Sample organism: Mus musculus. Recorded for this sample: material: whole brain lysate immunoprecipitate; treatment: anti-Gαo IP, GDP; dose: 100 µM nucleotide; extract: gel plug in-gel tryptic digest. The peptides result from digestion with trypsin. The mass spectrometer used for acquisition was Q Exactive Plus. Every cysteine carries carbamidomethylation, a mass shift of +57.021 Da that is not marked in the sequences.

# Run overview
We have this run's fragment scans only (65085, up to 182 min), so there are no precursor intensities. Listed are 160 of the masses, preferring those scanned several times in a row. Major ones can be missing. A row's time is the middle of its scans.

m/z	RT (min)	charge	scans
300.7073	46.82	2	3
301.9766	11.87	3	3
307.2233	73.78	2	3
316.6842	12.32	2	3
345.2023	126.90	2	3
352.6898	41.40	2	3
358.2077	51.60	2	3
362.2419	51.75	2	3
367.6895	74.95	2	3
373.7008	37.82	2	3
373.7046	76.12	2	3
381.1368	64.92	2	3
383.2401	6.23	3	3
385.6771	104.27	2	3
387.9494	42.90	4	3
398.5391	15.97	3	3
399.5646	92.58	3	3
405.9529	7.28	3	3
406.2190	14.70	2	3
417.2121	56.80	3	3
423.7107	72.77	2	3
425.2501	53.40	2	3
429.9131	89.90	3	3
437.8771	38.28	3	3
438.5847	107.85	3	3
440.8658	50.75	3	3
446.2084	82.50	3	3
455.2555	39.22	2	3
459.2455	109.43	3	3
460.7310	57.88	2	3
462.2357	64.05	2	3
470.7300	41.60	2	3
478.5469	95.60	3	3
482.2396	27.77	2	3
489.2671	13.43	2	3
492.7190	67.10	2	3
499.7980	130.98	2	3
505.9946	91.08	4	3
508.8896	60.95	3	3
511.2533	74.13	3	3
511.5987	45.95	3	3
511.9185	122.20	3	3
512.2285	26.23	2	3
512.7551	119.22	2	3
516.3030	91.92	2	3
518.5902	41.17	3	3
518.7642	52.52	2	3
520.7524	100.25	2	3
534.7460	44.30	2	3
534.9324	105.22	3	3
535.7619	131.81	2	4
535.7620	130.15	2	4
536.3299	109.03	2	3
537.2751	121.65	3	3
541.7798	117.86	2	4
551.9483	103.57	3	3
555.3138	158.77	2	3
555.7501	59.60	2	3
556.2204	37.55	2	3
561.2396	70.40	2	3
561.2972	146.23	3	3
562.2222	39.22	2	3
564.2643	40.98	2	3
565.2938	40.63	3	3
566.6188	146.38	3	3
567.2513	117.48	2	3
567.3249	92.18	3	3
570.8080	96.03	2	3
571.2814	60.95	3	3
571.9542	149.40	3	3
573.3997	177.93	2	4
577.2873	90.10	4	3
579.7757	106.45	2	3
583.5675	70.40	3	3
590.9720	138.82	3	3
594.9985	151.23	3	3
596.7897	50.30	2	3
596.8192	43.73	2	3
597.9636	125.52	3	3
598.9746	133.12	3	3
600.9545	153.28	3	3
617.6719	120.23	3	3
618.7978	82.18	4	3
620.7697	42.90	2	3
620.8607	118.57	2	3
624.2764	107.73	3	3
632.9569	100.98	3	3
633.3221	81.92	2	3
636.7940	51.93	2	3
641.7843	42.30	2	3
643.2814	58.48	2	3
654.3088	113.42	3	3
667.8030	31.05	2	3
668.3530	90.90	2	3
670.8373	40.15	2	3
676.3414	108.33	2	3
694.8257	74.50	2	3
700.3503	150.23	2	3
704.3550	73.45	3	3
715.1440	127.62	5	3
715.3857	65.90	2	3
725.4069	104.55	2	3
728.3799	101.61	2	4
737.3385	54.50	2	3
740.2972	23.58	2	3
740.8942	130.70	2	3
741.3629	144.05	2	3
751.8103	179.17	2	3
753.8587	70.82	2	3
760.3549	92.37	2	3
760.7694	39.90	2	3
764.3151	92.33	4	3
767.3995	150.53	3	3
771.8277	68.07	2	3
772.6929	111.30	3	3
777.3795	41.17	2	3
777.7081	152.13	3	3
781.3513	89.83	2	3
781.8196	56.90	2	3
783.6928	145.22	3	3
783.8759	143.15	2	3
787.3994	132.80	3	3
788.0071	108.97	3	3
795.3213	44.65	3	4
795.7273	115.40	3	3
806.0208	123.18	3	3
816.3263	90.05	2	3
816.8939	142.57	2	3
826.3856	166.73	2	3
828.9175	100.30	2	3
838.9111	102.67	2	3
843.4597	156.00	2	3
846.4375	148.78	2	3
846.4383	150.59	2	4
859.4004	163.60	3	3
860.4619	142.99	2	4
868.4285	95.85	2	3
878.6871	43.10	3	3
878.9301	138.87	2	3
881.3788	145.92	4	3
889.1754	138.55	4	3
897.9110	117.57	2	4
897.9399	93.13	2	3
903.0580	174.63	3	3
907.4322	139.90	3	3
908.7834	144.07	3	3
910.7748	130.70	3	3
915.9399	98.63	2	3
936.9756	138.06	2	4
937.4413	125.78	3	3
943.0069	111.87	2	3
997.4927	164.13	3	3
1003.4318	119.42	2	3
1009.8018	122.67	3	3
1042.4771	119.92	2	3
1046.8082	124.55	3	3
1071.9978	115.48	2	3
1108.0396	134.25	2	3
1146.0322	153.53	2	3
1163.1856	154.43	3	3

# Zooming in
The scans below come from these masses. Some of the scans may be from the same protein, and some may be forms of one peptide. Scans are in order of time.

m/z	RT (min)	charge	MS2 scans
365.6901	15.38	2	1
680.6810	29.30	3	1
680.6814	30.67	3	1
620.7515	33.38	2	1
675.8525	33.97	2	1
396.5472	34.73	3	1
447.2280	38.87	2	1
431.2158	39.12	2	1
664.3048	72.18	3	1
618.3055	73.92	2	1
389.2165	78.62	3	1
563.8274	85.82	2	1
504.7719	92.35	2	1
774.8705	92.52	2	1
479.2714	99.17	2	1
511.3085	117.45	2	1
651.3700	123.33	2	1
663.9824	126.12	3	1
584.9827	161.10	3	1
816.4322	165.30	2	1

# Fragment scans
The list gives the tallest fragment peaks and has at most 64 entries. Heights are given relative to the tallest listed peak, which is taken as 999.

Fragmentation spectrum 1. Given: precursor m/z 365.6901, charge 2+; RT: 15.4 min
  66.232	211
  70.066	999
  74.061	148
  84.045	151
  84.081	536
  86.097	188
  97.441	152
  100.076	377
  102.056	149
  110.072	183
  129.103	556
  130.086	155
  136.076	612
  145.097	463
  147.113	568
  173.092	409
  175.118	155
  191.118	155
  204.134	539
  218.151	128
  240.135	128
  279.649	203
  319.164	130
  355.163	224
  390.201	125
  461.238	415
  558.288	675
Assigned peaks:
147.113: y1 +K
204.134: y2 +G
319.164: y3 +D
390.201: y4 +A
461.238: y5 +A
558.288: y6 +P
279.649: y6(2+)
173.092: b2 +AT
129.103: y1-H2O
130.086: y1-NH3
145.097: a2
240.135: internal PAA
355.163: internal PAAD
70.066: P immonium
74.061: T immonium
84.081: K-NH3 immonium
Candidate sequences: {"ATPAADGK": "99%"}
Source protein: Cell cycle exit and neuronal differentiation protein 1 (Cend1, Q9JKC6)

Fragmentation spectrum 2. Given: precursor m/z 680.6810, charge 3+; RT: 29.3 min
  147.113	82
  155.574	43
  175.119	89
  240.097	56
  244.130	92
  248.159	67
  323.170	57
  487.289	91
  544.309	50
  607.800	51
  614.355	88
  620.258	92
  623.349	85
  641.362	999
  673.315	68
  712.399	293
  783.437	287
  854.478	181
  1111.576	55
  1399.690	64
Assigned peaks:
147.113: y1 +K
248.159: y2 +T
487.289: y5 +PAA
544.309: y6 +G
641.362: y7 +P
712.399: y8 +A
783.437: y9 +A
854.478: y10 +A
1111.576: y12 +EQ
244.130: b2 +KD
673.315: b6
1399.690: b13
623.349: y7-H2O
323.170: internal APGP
Candidate sequences: {"KDTQAEKQEQAAAPGPAATK": "99%"}
Source protein: Cell cycle exit and neuronal differentiation protein 1 (Cend1, Q9JKC6)

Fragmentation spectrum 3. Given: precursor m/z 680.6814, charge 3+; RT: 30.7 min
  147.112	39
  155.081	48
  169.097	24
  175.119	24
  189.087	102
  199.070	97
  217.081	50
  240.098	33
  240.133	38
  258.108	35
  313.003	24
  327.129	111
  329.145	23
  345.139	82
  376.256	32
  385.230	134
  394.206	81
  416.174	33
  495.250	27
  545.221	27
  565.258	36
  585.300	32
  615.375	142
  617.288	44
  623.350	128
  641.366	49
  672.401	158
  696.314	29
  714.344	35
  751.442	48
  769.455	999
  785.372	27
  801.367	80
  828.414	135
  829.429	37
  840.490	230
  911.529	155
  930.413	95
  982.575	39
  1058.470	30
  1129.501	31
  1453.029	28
Assigned peaks:
147.112: y1 +K
376.256: y3 +TK
615.375: y6 +PAA
672.401: y7 +G
769.455: y8 +P
385.230: y8(2+)
840.490: y9 +A
911.529: y10 +A
982.575: y11 +A
217.081: b2 +DT
345.139: b3 +Q
416.174: b4 +A
545.221: b5 +E
801.367: b7 +KQ
930.413: b8 +E
1058.470: b9 +Q
1129.501: b10 +A
565.258: b10(2+)
751.442: y8-H2O
199.070: b2-H2O
327.129: b3-H2O
189.087: a2
155.081: internal PG
169.097: internal AP
240.098: internal QE-H2O
240.133: internal AAP
258.108: internal QE
329.145: internal QAE
394.206: internal PGPAA
Candidate sequences: {"DTQAEKQEQAAAPGPAATKK": "99%"}
Source protein: Cell cycle exit and neuronal differentiation protein 1 (Cend1, Q9JKC6)

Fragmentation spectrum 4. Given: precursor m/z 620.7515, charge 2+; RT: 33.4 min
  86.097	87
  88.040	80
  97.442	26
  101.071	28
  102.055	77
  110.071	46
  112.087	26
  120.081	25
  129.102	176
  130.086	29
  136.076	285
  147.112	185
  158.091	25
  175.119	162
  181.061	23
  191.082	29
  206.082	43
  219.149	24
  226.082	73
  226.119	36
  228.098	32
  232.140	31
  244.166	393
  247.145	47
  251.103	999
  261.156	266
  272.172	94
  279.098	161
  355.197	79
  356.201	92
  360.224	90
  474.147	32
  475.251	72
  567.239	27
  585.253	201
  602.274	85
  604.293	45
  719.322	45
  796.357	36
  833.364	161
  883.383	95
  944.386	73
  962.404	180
Assigned peaks:
147.112: y1 +K
261.156: y2 +N
360.224: y3 +V
475.251: y4 +D
604.293: y5 +E
719.322: y6 +D
833.364: y7 +N
962.404: y8 +E
279.098: b2 +DY
129.102: y1-H2O
130.086: y1-NH3
88.040: a1
251.103: a2
474.147: internal NDED
102.055: E immonium
136.076: Y immonium
Candidate sequences: {"DYENDEDVNK": "99%"}
Source protein: Trafficking protein particle complex subunit 3 (Trappc3, O55013)

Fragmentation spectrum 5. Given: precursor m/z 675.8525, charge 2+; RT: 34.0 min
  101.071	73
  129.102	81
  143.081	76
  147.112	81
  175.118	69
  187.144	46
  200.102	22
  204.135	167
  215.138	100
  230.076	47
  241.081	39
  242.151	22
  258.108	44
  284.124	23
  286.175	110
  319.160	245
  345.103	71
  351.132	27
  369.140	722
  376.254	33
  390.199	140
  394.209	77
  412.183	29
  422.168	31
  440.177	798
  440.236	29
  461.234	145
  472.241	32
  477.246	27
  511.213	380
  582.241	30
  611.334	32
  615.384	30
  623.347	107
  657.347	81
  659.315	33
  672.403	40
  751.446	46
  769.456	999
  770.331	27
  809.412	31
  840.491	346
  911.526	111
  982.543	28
Against scan 3, the neutral mass is about 689.33 Da lighter. Recurring here: that scan's y1, y3, y6, y7, y8, y9 and y10. Moved by the same mass: scan 3's b8 to 241.081 (b2 here), b9 to 369.140 (b3 here), b10 to 440.177 (b4 here).
Assigned peaks:
147.112: y1 +K
376.254: y3 +TK
615.384: y6 +PAA
672.403: y7 +G
769.456: y8 +P
840.491: y9 +A
911.526: y10 +A
241.081: b2 +(pyro)-QE
369.140: b3 +Q
440.177: b4 +A
511.213: b5 +A
129.102: y1-H2O
751.446: y8-H2O
611.334: y13-H2O(2+)
351.132: b3-H2O
422.168: b4-H2O
412.183: a4
143.081: internal AA
200.102: internal QA
258.108: internal EQ
394.209: internal PGPAA
101.071: Q immonium
Candidate sequences: {"(pyro)-QEQAAAPGPAATKK": "99%"}
Source protein: Cell cycle exit and neuronal differentiation protein 1 (Cend1, Q9JKC6)

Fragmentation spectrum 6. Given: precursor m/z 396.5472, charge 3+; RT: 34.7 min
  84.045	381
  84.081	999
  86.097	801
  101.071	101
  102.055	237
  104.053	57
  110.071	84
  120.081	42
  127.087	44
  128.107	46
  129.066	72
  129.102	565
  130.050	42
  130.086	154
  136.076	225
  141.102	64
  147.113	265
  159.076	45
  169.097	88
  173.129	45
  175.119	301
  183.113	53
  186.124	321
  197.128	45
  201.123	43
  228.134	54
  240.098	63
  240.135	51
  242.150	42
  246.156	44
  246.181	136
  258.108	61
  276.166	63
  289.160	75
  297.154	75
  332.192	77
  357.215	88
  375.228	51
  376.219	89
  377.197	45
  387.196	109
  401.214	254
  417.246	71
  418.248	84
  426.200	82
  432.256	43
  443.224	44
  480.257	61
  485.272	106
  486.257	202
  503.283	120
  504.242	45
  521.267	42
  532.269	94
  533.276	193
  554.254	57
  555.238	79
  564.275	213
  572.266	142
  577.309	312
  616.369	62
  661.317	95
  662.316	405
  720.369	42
Assigned peaks:
147.113: y1 +K
246.181: y2 +V
375.228: y3 +E
503.283: y4 +Q
616.369: y5 +L
186.124: b2 +KG
443.224: b4 +EQ
572.266: b5 +E
521.267: b9(2+)
129.102: y1-H2O
130.086: y1-NH3
357.215: y3-H2O
485.272: y4-H2O
486.257: y4-NH3
169.097: b2-NH3
297.154: b3-H2O
426.200: b4-NH3
554.254: b5-H2O
555.238: b5-NH3
84.045: E-H2O immonium
84.081: K-NH3 immonium
86.097: L/I immonium
101.071: Q immonium
102.055: E immonium
Candidate sequences: {"KGEQELQEVK": "99%"}
Source protein: Neutral amino acid transporter A (Slc1a4, O35874)

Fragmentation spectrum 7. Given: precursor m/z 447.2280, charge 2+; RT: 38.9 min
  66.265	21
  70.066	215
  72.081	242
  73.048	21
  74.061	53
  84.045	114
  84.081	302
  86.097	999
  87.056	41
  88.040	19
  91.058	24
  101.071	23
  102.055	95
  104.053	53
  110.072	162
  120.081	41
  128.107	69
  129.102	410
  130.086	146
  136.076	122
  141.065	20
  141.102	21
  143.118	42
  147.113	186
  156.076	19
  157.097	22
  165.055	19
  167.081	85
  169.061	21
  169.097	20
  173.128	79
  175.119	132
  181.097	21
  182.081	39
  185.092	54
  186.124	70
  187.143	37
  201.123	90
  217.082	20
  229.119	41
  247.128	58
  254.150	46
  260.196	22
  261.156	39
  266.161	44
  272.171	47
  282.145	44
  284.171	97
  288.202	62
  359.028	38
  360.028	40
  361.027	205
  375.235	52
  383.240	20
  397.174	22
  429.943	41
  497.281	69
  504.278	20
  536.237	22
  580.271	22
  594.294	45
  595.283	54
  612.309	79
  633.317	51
Assigned peaks:
147.113: y1 +K
284.171: y2 +H
383.240: y3 +V
497.281: y4 +N
612.309: y5 +D
169.061: b2 +(pyro)-QG
282.145: b3 +L
397.174: b4 +D
129.102: y1-H2O
130.086: y1-NH3
266.161: y2-H2O
594.294: y5-H2O
595.283: y5-NH3
84.045: a1
141.065: a2
254.150: a3
201.123: internal LD-CO
229.119: internal LD
72.081: V immonium
84.081: K-NH3 immonium
86.097: L/I immonium
87.056: N immonium
88.040: D immonium
101.071: Q immonium
110.072: H immonium
Candidate sequences: {"(pyro)-QGLDNVHK": "99%"}
Source protein: Kinesin light chain 1 (Klc1, O88447)

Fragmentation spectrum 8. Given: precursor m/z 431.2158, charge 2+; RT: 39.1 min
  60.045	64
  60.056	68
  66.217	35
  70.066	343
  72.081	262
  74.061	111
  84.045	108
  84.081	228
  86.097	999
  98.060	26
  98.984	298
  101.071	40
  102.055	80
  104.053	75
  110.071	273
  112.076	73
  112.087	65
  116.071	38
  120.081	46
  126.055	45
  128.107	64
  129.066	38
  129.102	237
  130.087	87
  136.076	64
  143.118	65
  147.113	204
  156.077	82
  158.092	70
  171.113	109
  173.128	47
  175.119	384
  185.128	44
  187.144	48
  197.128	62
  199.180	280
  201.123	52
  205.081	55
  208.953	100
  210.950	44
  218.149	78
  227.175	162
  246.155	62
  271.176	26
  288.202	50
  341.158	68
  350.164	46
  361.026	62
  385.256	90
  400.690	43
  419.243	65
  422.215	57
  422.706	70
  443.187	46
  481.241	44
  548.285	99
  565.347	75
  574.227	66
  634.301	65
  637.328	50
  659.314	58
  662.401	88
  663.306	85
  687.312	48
Assigned peaks:
175.119: y1 +R
288.202: y2 +L
419.243: y3 +M
548.285: y4 +E
443.187: b4
574.227: b5 +M
687.312: b6 +L
158.092: y1-NH3
271.176: y2-NH3
101.071: a1
659.314: a6
422.215: precursor-H2O(2+)
422.706: precursor-NH3(2+)
84.045: E-H2O immonium
86.097: L/I immonium
102.055: E immonium
104.053: M immonium
112.087: R-NH3 immonium
Candidate sequences: {"QQGEMLR": "90%"}
Source protein: Zinc finger protein 318 (Znf318, Q99PP2)

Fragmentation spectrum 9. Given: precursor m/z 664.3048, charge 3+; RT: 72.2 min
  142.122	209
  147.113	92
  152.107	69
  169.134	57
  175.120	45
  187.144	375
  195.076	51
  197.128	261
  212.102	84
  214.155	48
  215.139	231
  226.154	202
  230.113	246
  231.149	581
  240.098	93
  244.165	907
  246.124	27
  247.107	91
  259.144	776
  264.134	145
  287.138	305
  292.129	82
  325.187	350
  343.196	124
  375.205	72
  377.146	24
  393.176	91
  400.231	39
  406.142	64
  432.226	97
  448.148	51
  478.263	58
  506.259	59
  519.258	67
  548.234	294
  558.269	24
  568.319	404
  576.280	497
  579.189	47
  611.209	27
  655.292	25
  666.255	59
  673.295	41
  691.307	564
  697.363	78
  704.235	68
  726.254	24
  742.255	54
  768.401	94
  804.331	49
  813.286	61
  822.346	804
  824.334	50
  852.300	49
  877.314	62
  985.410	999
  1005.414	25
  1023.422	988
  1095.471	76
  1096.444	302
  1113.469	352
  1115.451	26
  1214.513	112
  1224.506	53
Assigned peaks:
175.120: y1 +R
400.231: y4 +AGP
568.319: y6 +PA
697.363: y7 +E
768.401: y8 +A
1095.471: b11
519.258: y11-NH3(2+)
576.280: y12-H2O(2+)
Candidate sequences: {"SGETNGYLDGTQAEPAAGPR": "90%"}
Source protein: Neutral amino acid transporter A (Slc1a4, O35874)

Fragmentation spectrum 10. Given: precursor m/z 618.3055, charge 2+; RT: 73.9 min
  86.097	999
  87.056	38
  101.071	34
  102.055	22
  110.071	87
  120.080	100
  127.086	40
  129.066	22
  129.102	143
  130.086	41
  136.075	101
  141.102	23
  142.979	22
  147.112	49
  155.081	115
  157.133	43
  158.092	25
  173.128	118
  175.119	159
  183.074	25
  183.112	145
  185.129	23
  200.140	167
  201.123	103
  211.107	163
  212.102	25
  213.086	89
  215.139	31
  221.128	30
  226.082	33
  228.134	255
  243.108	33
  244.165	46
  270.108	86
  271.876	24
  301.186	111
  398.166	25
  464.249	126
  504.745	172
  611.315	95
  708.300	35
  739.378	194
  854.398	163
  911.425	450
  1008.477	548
Assigned peaks:
147.112: y1 +K
244.165: y2 +P
301.186: y3 +G
464.249: y4 +Y
611.315: y5 +F
739.378: y7 +GA
854.398: y8 +D
911.425: y9 +G
1008.477: y10 +P
504.745: y10(2+)
228.134: b2 +IN
129.102: y1-H2O
130.086: y1-NH3
211.107: b2-NH3
200.140: a2
101.071: internal GA-CO
127.086: internal PG-CO
129.066: internal GA
155.081: internal PG
212.102: internal NP
270.108: internal PGD
398.166: internal PGDGA
86.097: L/I immonium
87.056: N immonium
120.080: F immonium
136.075: Y immonium
Candidate sequences: {"INPGDGAFYGPK": "50%", "LNPGDGAFYGPK": "50%"}
The I/L forms fit the peaks equally well.
Source protein: Threonine--tRNA ligase 1, cytoplasmic (Tars1, Q9D0R2) (or a close relative)

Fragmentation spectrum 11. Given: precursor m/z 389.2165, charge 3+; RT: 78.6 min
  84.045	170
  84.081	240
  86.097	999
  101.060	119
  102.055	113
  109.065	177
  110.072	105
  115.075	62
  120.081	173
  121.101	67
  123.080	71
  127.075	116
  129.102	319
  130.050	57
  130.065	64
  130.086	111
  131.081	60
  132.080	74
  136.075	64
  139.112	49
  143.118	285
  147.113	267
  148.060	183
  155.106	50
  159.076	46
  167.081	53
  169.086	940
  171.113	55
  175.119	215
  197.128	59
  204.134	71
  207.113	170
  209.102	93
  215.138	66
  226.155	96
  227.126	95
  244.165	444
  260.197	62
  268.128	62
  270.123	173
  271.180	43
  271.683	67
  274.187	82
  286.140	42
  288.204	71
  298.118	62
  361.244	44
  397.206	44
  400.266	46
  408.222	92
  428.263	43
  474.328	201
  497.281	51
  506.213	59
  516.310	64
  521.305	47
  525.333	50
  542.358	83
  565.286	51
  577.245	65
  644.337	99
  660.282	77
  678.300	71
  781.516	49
Assigned peaks:
147.113: y1 +K
204.134: y2 +G
408.222: y4 +GF
521.305: y5 +I
428.263: b4
644.337: b6 +SE
129.102: y1-H2O
130.086: y1-NH3
497.281: b5-H2O
400.266: a4
84.045: E-H2O immonium
84.081: K-NH3 immonium
86.097: L/I immonium
102.055: E immonium
120.081: F immonium
Candidate sequences: {"RASLSEIGFGK with an M+1 precursor": "70%", "anything else": "30%"}
Source protein: Cyclin-dependent kinase 17 (Cdk17, Q8K0D0), if the peptide is right

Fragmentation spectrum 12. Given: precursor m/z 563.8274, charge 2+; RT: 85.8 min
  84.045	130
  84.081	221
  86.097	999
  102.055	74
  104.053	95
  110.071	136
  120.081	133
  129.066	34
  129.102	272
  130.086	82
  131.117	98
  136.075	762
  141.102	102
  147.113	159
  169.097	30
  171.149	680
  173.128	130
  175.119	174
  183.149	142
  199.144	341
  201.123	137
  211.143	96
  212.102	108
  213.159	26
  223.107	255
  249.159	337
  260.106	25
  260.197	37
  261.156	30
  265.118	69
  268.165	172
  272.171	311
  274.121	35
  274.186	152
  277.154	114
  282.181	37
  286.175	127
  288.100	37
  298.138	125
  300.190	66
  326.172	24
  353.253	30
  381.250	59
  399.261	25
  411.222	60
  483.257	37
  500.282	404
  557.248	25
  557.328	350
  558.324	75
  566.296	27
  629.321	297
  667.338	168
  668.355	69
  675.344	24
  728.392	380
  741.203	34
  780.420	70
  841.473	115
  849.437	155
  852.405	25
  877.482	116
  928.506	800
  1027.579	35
Assigned peaks:
175.119: y1 +R
274.186: y2 +V
500.282: y4 +PE
629.321: y5 +E
728.392: y6 +V
841.473: y7 +L
928.506: y8 +S
1027.579: y9 +V
199.144: b2 +VV
286.175: b3 +S
399.261: b4 +L
483.257: y4-NH3
268.165: b3-H2O
381.250: b4-H2O
171.149: a2
173.128: internal SL-CO
201.123: internal SL
213.159: internal LV
282.181: internal VSL-H2O
300.190: internal VSL
326.172: internal VEP
84.045: E-H2O immonium
86.097: L/I immonium
102.055: E immonium
Candidate sequences: {"VVSLVEPEVR": "99%"}
Source protein: NT-3 growth factor receptor (Ntrk3, Q6VNS1)

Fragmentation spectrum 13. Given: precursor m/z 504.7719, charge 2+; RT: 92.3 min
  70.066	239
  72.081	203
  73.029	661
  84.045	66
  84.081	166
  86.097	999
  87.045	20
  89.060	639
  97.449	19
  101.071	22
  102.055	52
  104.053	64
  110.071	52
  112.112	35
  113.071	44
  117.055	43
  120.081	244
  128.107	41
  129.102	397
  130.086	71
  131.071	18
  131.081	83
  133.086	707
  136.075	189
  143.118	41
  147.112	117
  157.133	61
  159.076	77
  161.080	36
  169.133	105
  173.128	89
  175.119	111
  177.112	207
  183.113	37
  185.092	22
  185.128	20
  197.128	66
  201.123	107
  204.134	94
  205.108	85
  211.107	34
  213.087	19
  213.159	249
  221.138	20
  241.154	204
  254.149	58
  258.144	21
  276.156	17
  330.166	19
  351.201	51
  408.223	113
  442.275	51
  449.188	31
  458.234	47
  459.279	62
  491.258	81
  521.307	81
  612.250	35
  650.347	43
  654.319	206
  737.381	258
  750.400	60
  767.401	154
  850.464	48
Assigned peaks:
147.112: y1 +K
204.134: y2 +G
351.201: y3 +F
408.223: y4 +G
521.307: y5 +I
650.347: y6 +E
737.381: y7 +S
850.464: y8 +L
159.076: b2 +AS
129.102: y1-H2O
130.086: y1-NH3
254.149: b3-H2O
131.081: a2
330.166: internal LSE
84.045: E-H2O immonium
84.081: K-NH3 immonium
86.097: L/I immonium
102.055: E immonium
120.081: F immonium
Candidate sequences: {"ASLSEIGFGK": "99%"}
Source protein: Cyclin-dependent kinase 17 (Cdk17, Q8K0D0)

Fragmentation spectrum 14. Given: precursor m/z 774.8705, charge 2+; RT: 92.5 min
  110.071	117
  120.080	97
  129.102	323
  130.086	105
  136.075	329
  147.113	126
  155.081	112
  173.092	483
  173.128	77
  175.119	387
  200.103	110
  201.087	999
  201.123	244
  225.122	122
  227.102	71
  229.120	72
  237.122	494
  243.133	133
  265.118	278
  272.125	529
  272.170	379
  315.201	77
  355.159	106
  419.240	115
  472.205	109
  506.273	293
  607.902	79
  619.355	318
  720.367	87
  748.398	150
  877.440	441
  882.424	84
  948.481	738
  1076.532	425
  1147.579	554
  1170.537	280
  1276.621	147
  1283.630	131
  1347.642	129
Assigned peaks: no ion series assigned
Candidate sequences: not identified

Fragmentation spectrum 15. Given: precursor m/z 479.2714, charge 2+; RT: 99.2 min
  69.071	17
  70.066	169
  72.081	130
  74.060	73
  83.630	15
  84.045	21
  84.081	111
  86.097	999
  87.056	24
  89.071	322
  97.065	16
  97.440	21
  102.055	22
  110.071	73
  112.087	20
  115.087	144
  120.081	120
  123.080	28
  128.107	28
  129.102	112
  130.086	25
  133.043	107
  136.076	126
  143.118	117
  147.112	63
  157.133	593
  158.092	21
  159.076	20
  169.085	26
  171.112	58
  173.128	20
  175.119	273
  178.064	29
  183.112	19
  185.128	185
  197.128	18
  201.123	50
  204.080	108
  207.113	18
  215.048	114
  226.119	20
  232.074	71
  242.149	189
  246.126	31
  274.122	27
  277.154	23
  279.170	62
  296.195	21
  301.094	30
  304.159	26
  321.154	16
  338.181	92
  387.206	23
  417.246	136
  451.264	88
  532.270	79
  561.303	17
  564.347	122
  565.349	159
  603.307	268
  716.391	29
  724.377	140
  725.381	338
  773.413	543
Assigned peaks:
175.119: y1 +R
304.159: y2 +E
417.246: y3 +L
532.270: y4 +D
603.307: y5 +A
716.391: y6 +L
773.413: y7 +G
387.206: y7(2+)
185.128: b2 +AL
242.149: b3 +G
158.092: y1-NH3
157.133: a2
143.118: internal LG-CO
171.112: internal LG
84.045: E-H2O immonium
86.097: L/I immonium
102.055: E immonium
112.087: R-NH3 immonium
Candidate sequences: {"ALGLADLER": "99%"}
Source protein: HECT-type E3 ubiquitin transferase (Herc1, E9PZP8)

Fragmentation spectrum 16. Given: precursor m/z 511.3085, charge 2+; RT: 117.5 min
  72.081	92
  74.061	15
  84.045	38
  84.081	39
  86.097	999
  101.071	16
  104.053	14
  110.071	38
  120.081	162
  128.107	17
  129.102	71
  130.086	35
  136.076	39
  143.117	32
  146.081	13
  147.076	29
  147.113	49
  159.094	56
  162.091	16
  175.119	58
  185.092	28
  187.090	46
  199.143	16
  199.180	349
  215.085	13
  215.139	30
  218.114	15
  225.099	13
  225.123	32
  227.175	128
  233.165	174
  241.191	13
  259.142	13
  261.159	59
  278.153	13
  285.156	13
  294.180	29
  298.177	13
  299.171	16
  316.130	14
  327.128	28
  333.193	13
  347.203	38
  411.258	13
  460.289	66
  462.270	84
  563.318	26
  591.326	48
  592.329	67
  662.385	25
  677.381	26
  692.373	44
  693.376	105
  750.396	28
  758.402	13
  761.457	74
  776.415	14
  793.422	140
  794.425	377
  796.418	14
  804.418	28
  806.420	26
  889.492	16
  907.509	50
Assigned peaks:
147.113: y1 +K
294.180: y2 +F
462.270: y4 +PA
563.318: y5 +T
662.385: y6 +V
761.457: y7 +V
261.159: b2 +FI
129.102: y1-H2O
130.086: y1-NH3
233.165: a2
199.143: internal VV
298.177: internal VTP
72.081: V immonium
74.061: T immonium
84.081: K-NH3 immonium
86.097: L/I immonium
120.081: F immonium
Candidate sequences: {"FIVVTPAFK": "99%"}
Source protein: Bridge-like lipid transfer protein family member 1 (Bltp1, A2AAE1)

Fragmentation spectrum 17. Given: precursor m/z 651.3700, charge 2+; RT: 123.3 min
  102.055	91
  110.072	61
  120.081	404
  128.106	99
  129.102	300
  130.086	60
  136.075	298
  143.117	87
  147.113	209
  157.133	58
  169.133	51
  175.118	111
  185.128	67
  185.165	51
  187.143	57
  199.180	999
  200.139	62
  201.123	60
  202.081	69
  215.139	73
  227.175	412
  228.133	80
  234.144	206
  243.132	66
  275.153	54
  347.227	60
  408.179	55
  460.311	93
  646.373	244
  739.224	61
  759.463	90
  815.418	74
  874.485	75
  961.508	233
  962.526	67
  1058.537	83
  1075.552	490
Assigned peaks:
147.113: y1 +K
234.144: y2 +S
347.227: y3 +I
460.311: y4 +L
646.373: y6 +GE
759.463: y7 +L
874.485: y8 +D
961.508: y9 +S
1075.552: y10 +N
227.175: b2 +LL
129.102: y1-H2O
130.086: y1-NH3
1058.537: y10-NH3
199.180: a2
200.139: internal LN-CO
201.123: internal IS
202.081: internal NS
215.139: internal EL-CO
228.133: internal LN
243.132: internal EL
102.055: E immonium
Candidate sequences: {"LLNSDLGELISK": "99%"}
Source protein: Focal adhesion kinase 1 (Ptk2, P34152)

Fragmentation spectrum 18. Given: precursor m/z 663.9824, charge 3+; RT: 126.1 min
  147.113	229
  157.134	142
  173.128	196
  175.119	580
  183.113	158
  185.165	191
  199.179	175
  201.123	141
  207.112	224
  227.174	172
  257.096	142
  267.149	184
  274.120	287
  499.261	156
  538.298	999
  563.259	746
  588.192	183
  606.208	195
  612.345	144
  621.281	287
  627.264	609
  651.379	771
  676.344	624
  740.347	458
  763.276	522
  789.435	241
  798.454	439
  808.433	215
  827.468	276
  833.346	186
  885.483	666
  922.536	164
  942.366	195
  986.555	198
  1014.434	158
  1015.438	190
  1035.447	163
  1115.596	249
Assigned peaks: no ion series assigned
Candidate sequences: unknown

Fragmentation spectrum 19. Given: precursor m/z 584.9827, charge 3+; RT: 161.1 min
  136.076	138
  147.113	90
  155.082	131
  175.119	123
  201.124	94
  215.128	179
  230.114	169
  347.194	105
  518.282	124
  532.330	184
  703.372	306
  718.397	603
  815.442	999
Assigned peaks:
175.119: y1 +R
532.330: y4 +MLL
718.397: y6 +GE
815.442: y7 +P
230.114: b2 +TQ
703.372: b6-NH3
155.082: internal PG
136.076: Y immonium
Candidate sequences: {"TQITYLAFPGEMLLR": "90%"}
Source protein: Neutral amino acid transporter A (Slc1a4, O35874)

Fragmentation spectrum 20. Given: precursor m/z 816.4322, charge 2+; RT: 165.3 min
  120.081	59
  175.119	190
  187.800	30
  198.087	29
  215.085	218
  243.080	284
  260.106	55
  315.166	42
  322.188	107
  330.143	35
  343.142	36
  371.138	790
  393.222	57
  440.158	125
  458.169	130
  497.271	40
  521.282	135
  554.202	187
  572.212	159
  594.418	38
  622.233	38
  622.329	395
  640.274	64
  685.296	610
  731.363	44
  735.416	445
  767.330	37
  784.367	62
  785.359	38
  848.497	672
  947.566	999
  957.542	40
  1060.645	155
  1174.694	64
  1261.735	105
Assigned peaks: no ion series assigned
Candidate sequences: none found

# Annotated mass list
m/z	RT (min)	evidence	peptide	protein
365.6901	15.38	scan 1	ATPAADGK	Cend1
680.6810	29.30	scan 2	KDTQAEKQEQAAAPGPAATK	Cend1
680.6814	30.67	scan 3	DTQAEKQEQAAAPGPAATKK	Cend1
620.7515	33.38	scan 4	DYENDEDVNK	Trappc3
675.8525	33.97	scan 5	(pyro)-QEQAAAPGPAATKK	Cend1
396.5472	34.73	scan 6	KGEQELQEVK	Slc1a4
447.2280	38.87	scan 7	(pyro)-QGLDNVHK	Klc1
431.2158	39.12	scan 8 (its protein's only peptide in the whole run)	QQGEMLR	Znf318 (rests on one peptide)
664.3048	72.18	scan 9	SGETNGYLDGTQAEPAAGPR	Slc1a4
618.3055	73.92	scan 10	INPGDGAFYGPK (I or L uncertain)	Tars1 (or a close relative)
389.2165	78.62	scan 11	RASLSEIGFGK with an M+1 precursor (uncertain)	Cdk17, if the peptide is right
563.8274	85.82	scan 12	VVSLVEPEVR	Ntrk3
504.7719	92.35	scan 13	ASLSEIGFGK	Cdk17
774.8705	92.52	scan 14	no label	-
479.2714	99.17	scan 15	ALGLADLER	Herc1
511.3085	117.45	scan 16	FIVVTPAFK	Bltp1
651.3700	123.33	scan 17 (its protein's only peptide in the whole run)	LLNSDLGELISK	Ptk2 (rests on one peptide)
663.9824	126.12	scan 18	no label	-
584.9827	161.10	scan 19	TQITYLAFPGEMLLR	Slc1a4
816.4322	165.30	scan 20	no label	-

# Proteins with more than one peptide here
- Scans 1, 2, 3 and 5: 4 peptides of Cell cycle exit and neuronal differentiation protein 1 (Cend1, Q9JKC6). These scans cover residues 26-33 and 42-62 of its 149 residues.
- Scans 6, 9 and 19: 3 peptides of Neutral amino acid transporter A (Slc1a4, O35874). These scans cover residues 4-23, 70-84 and 484-493 of its 532 residues.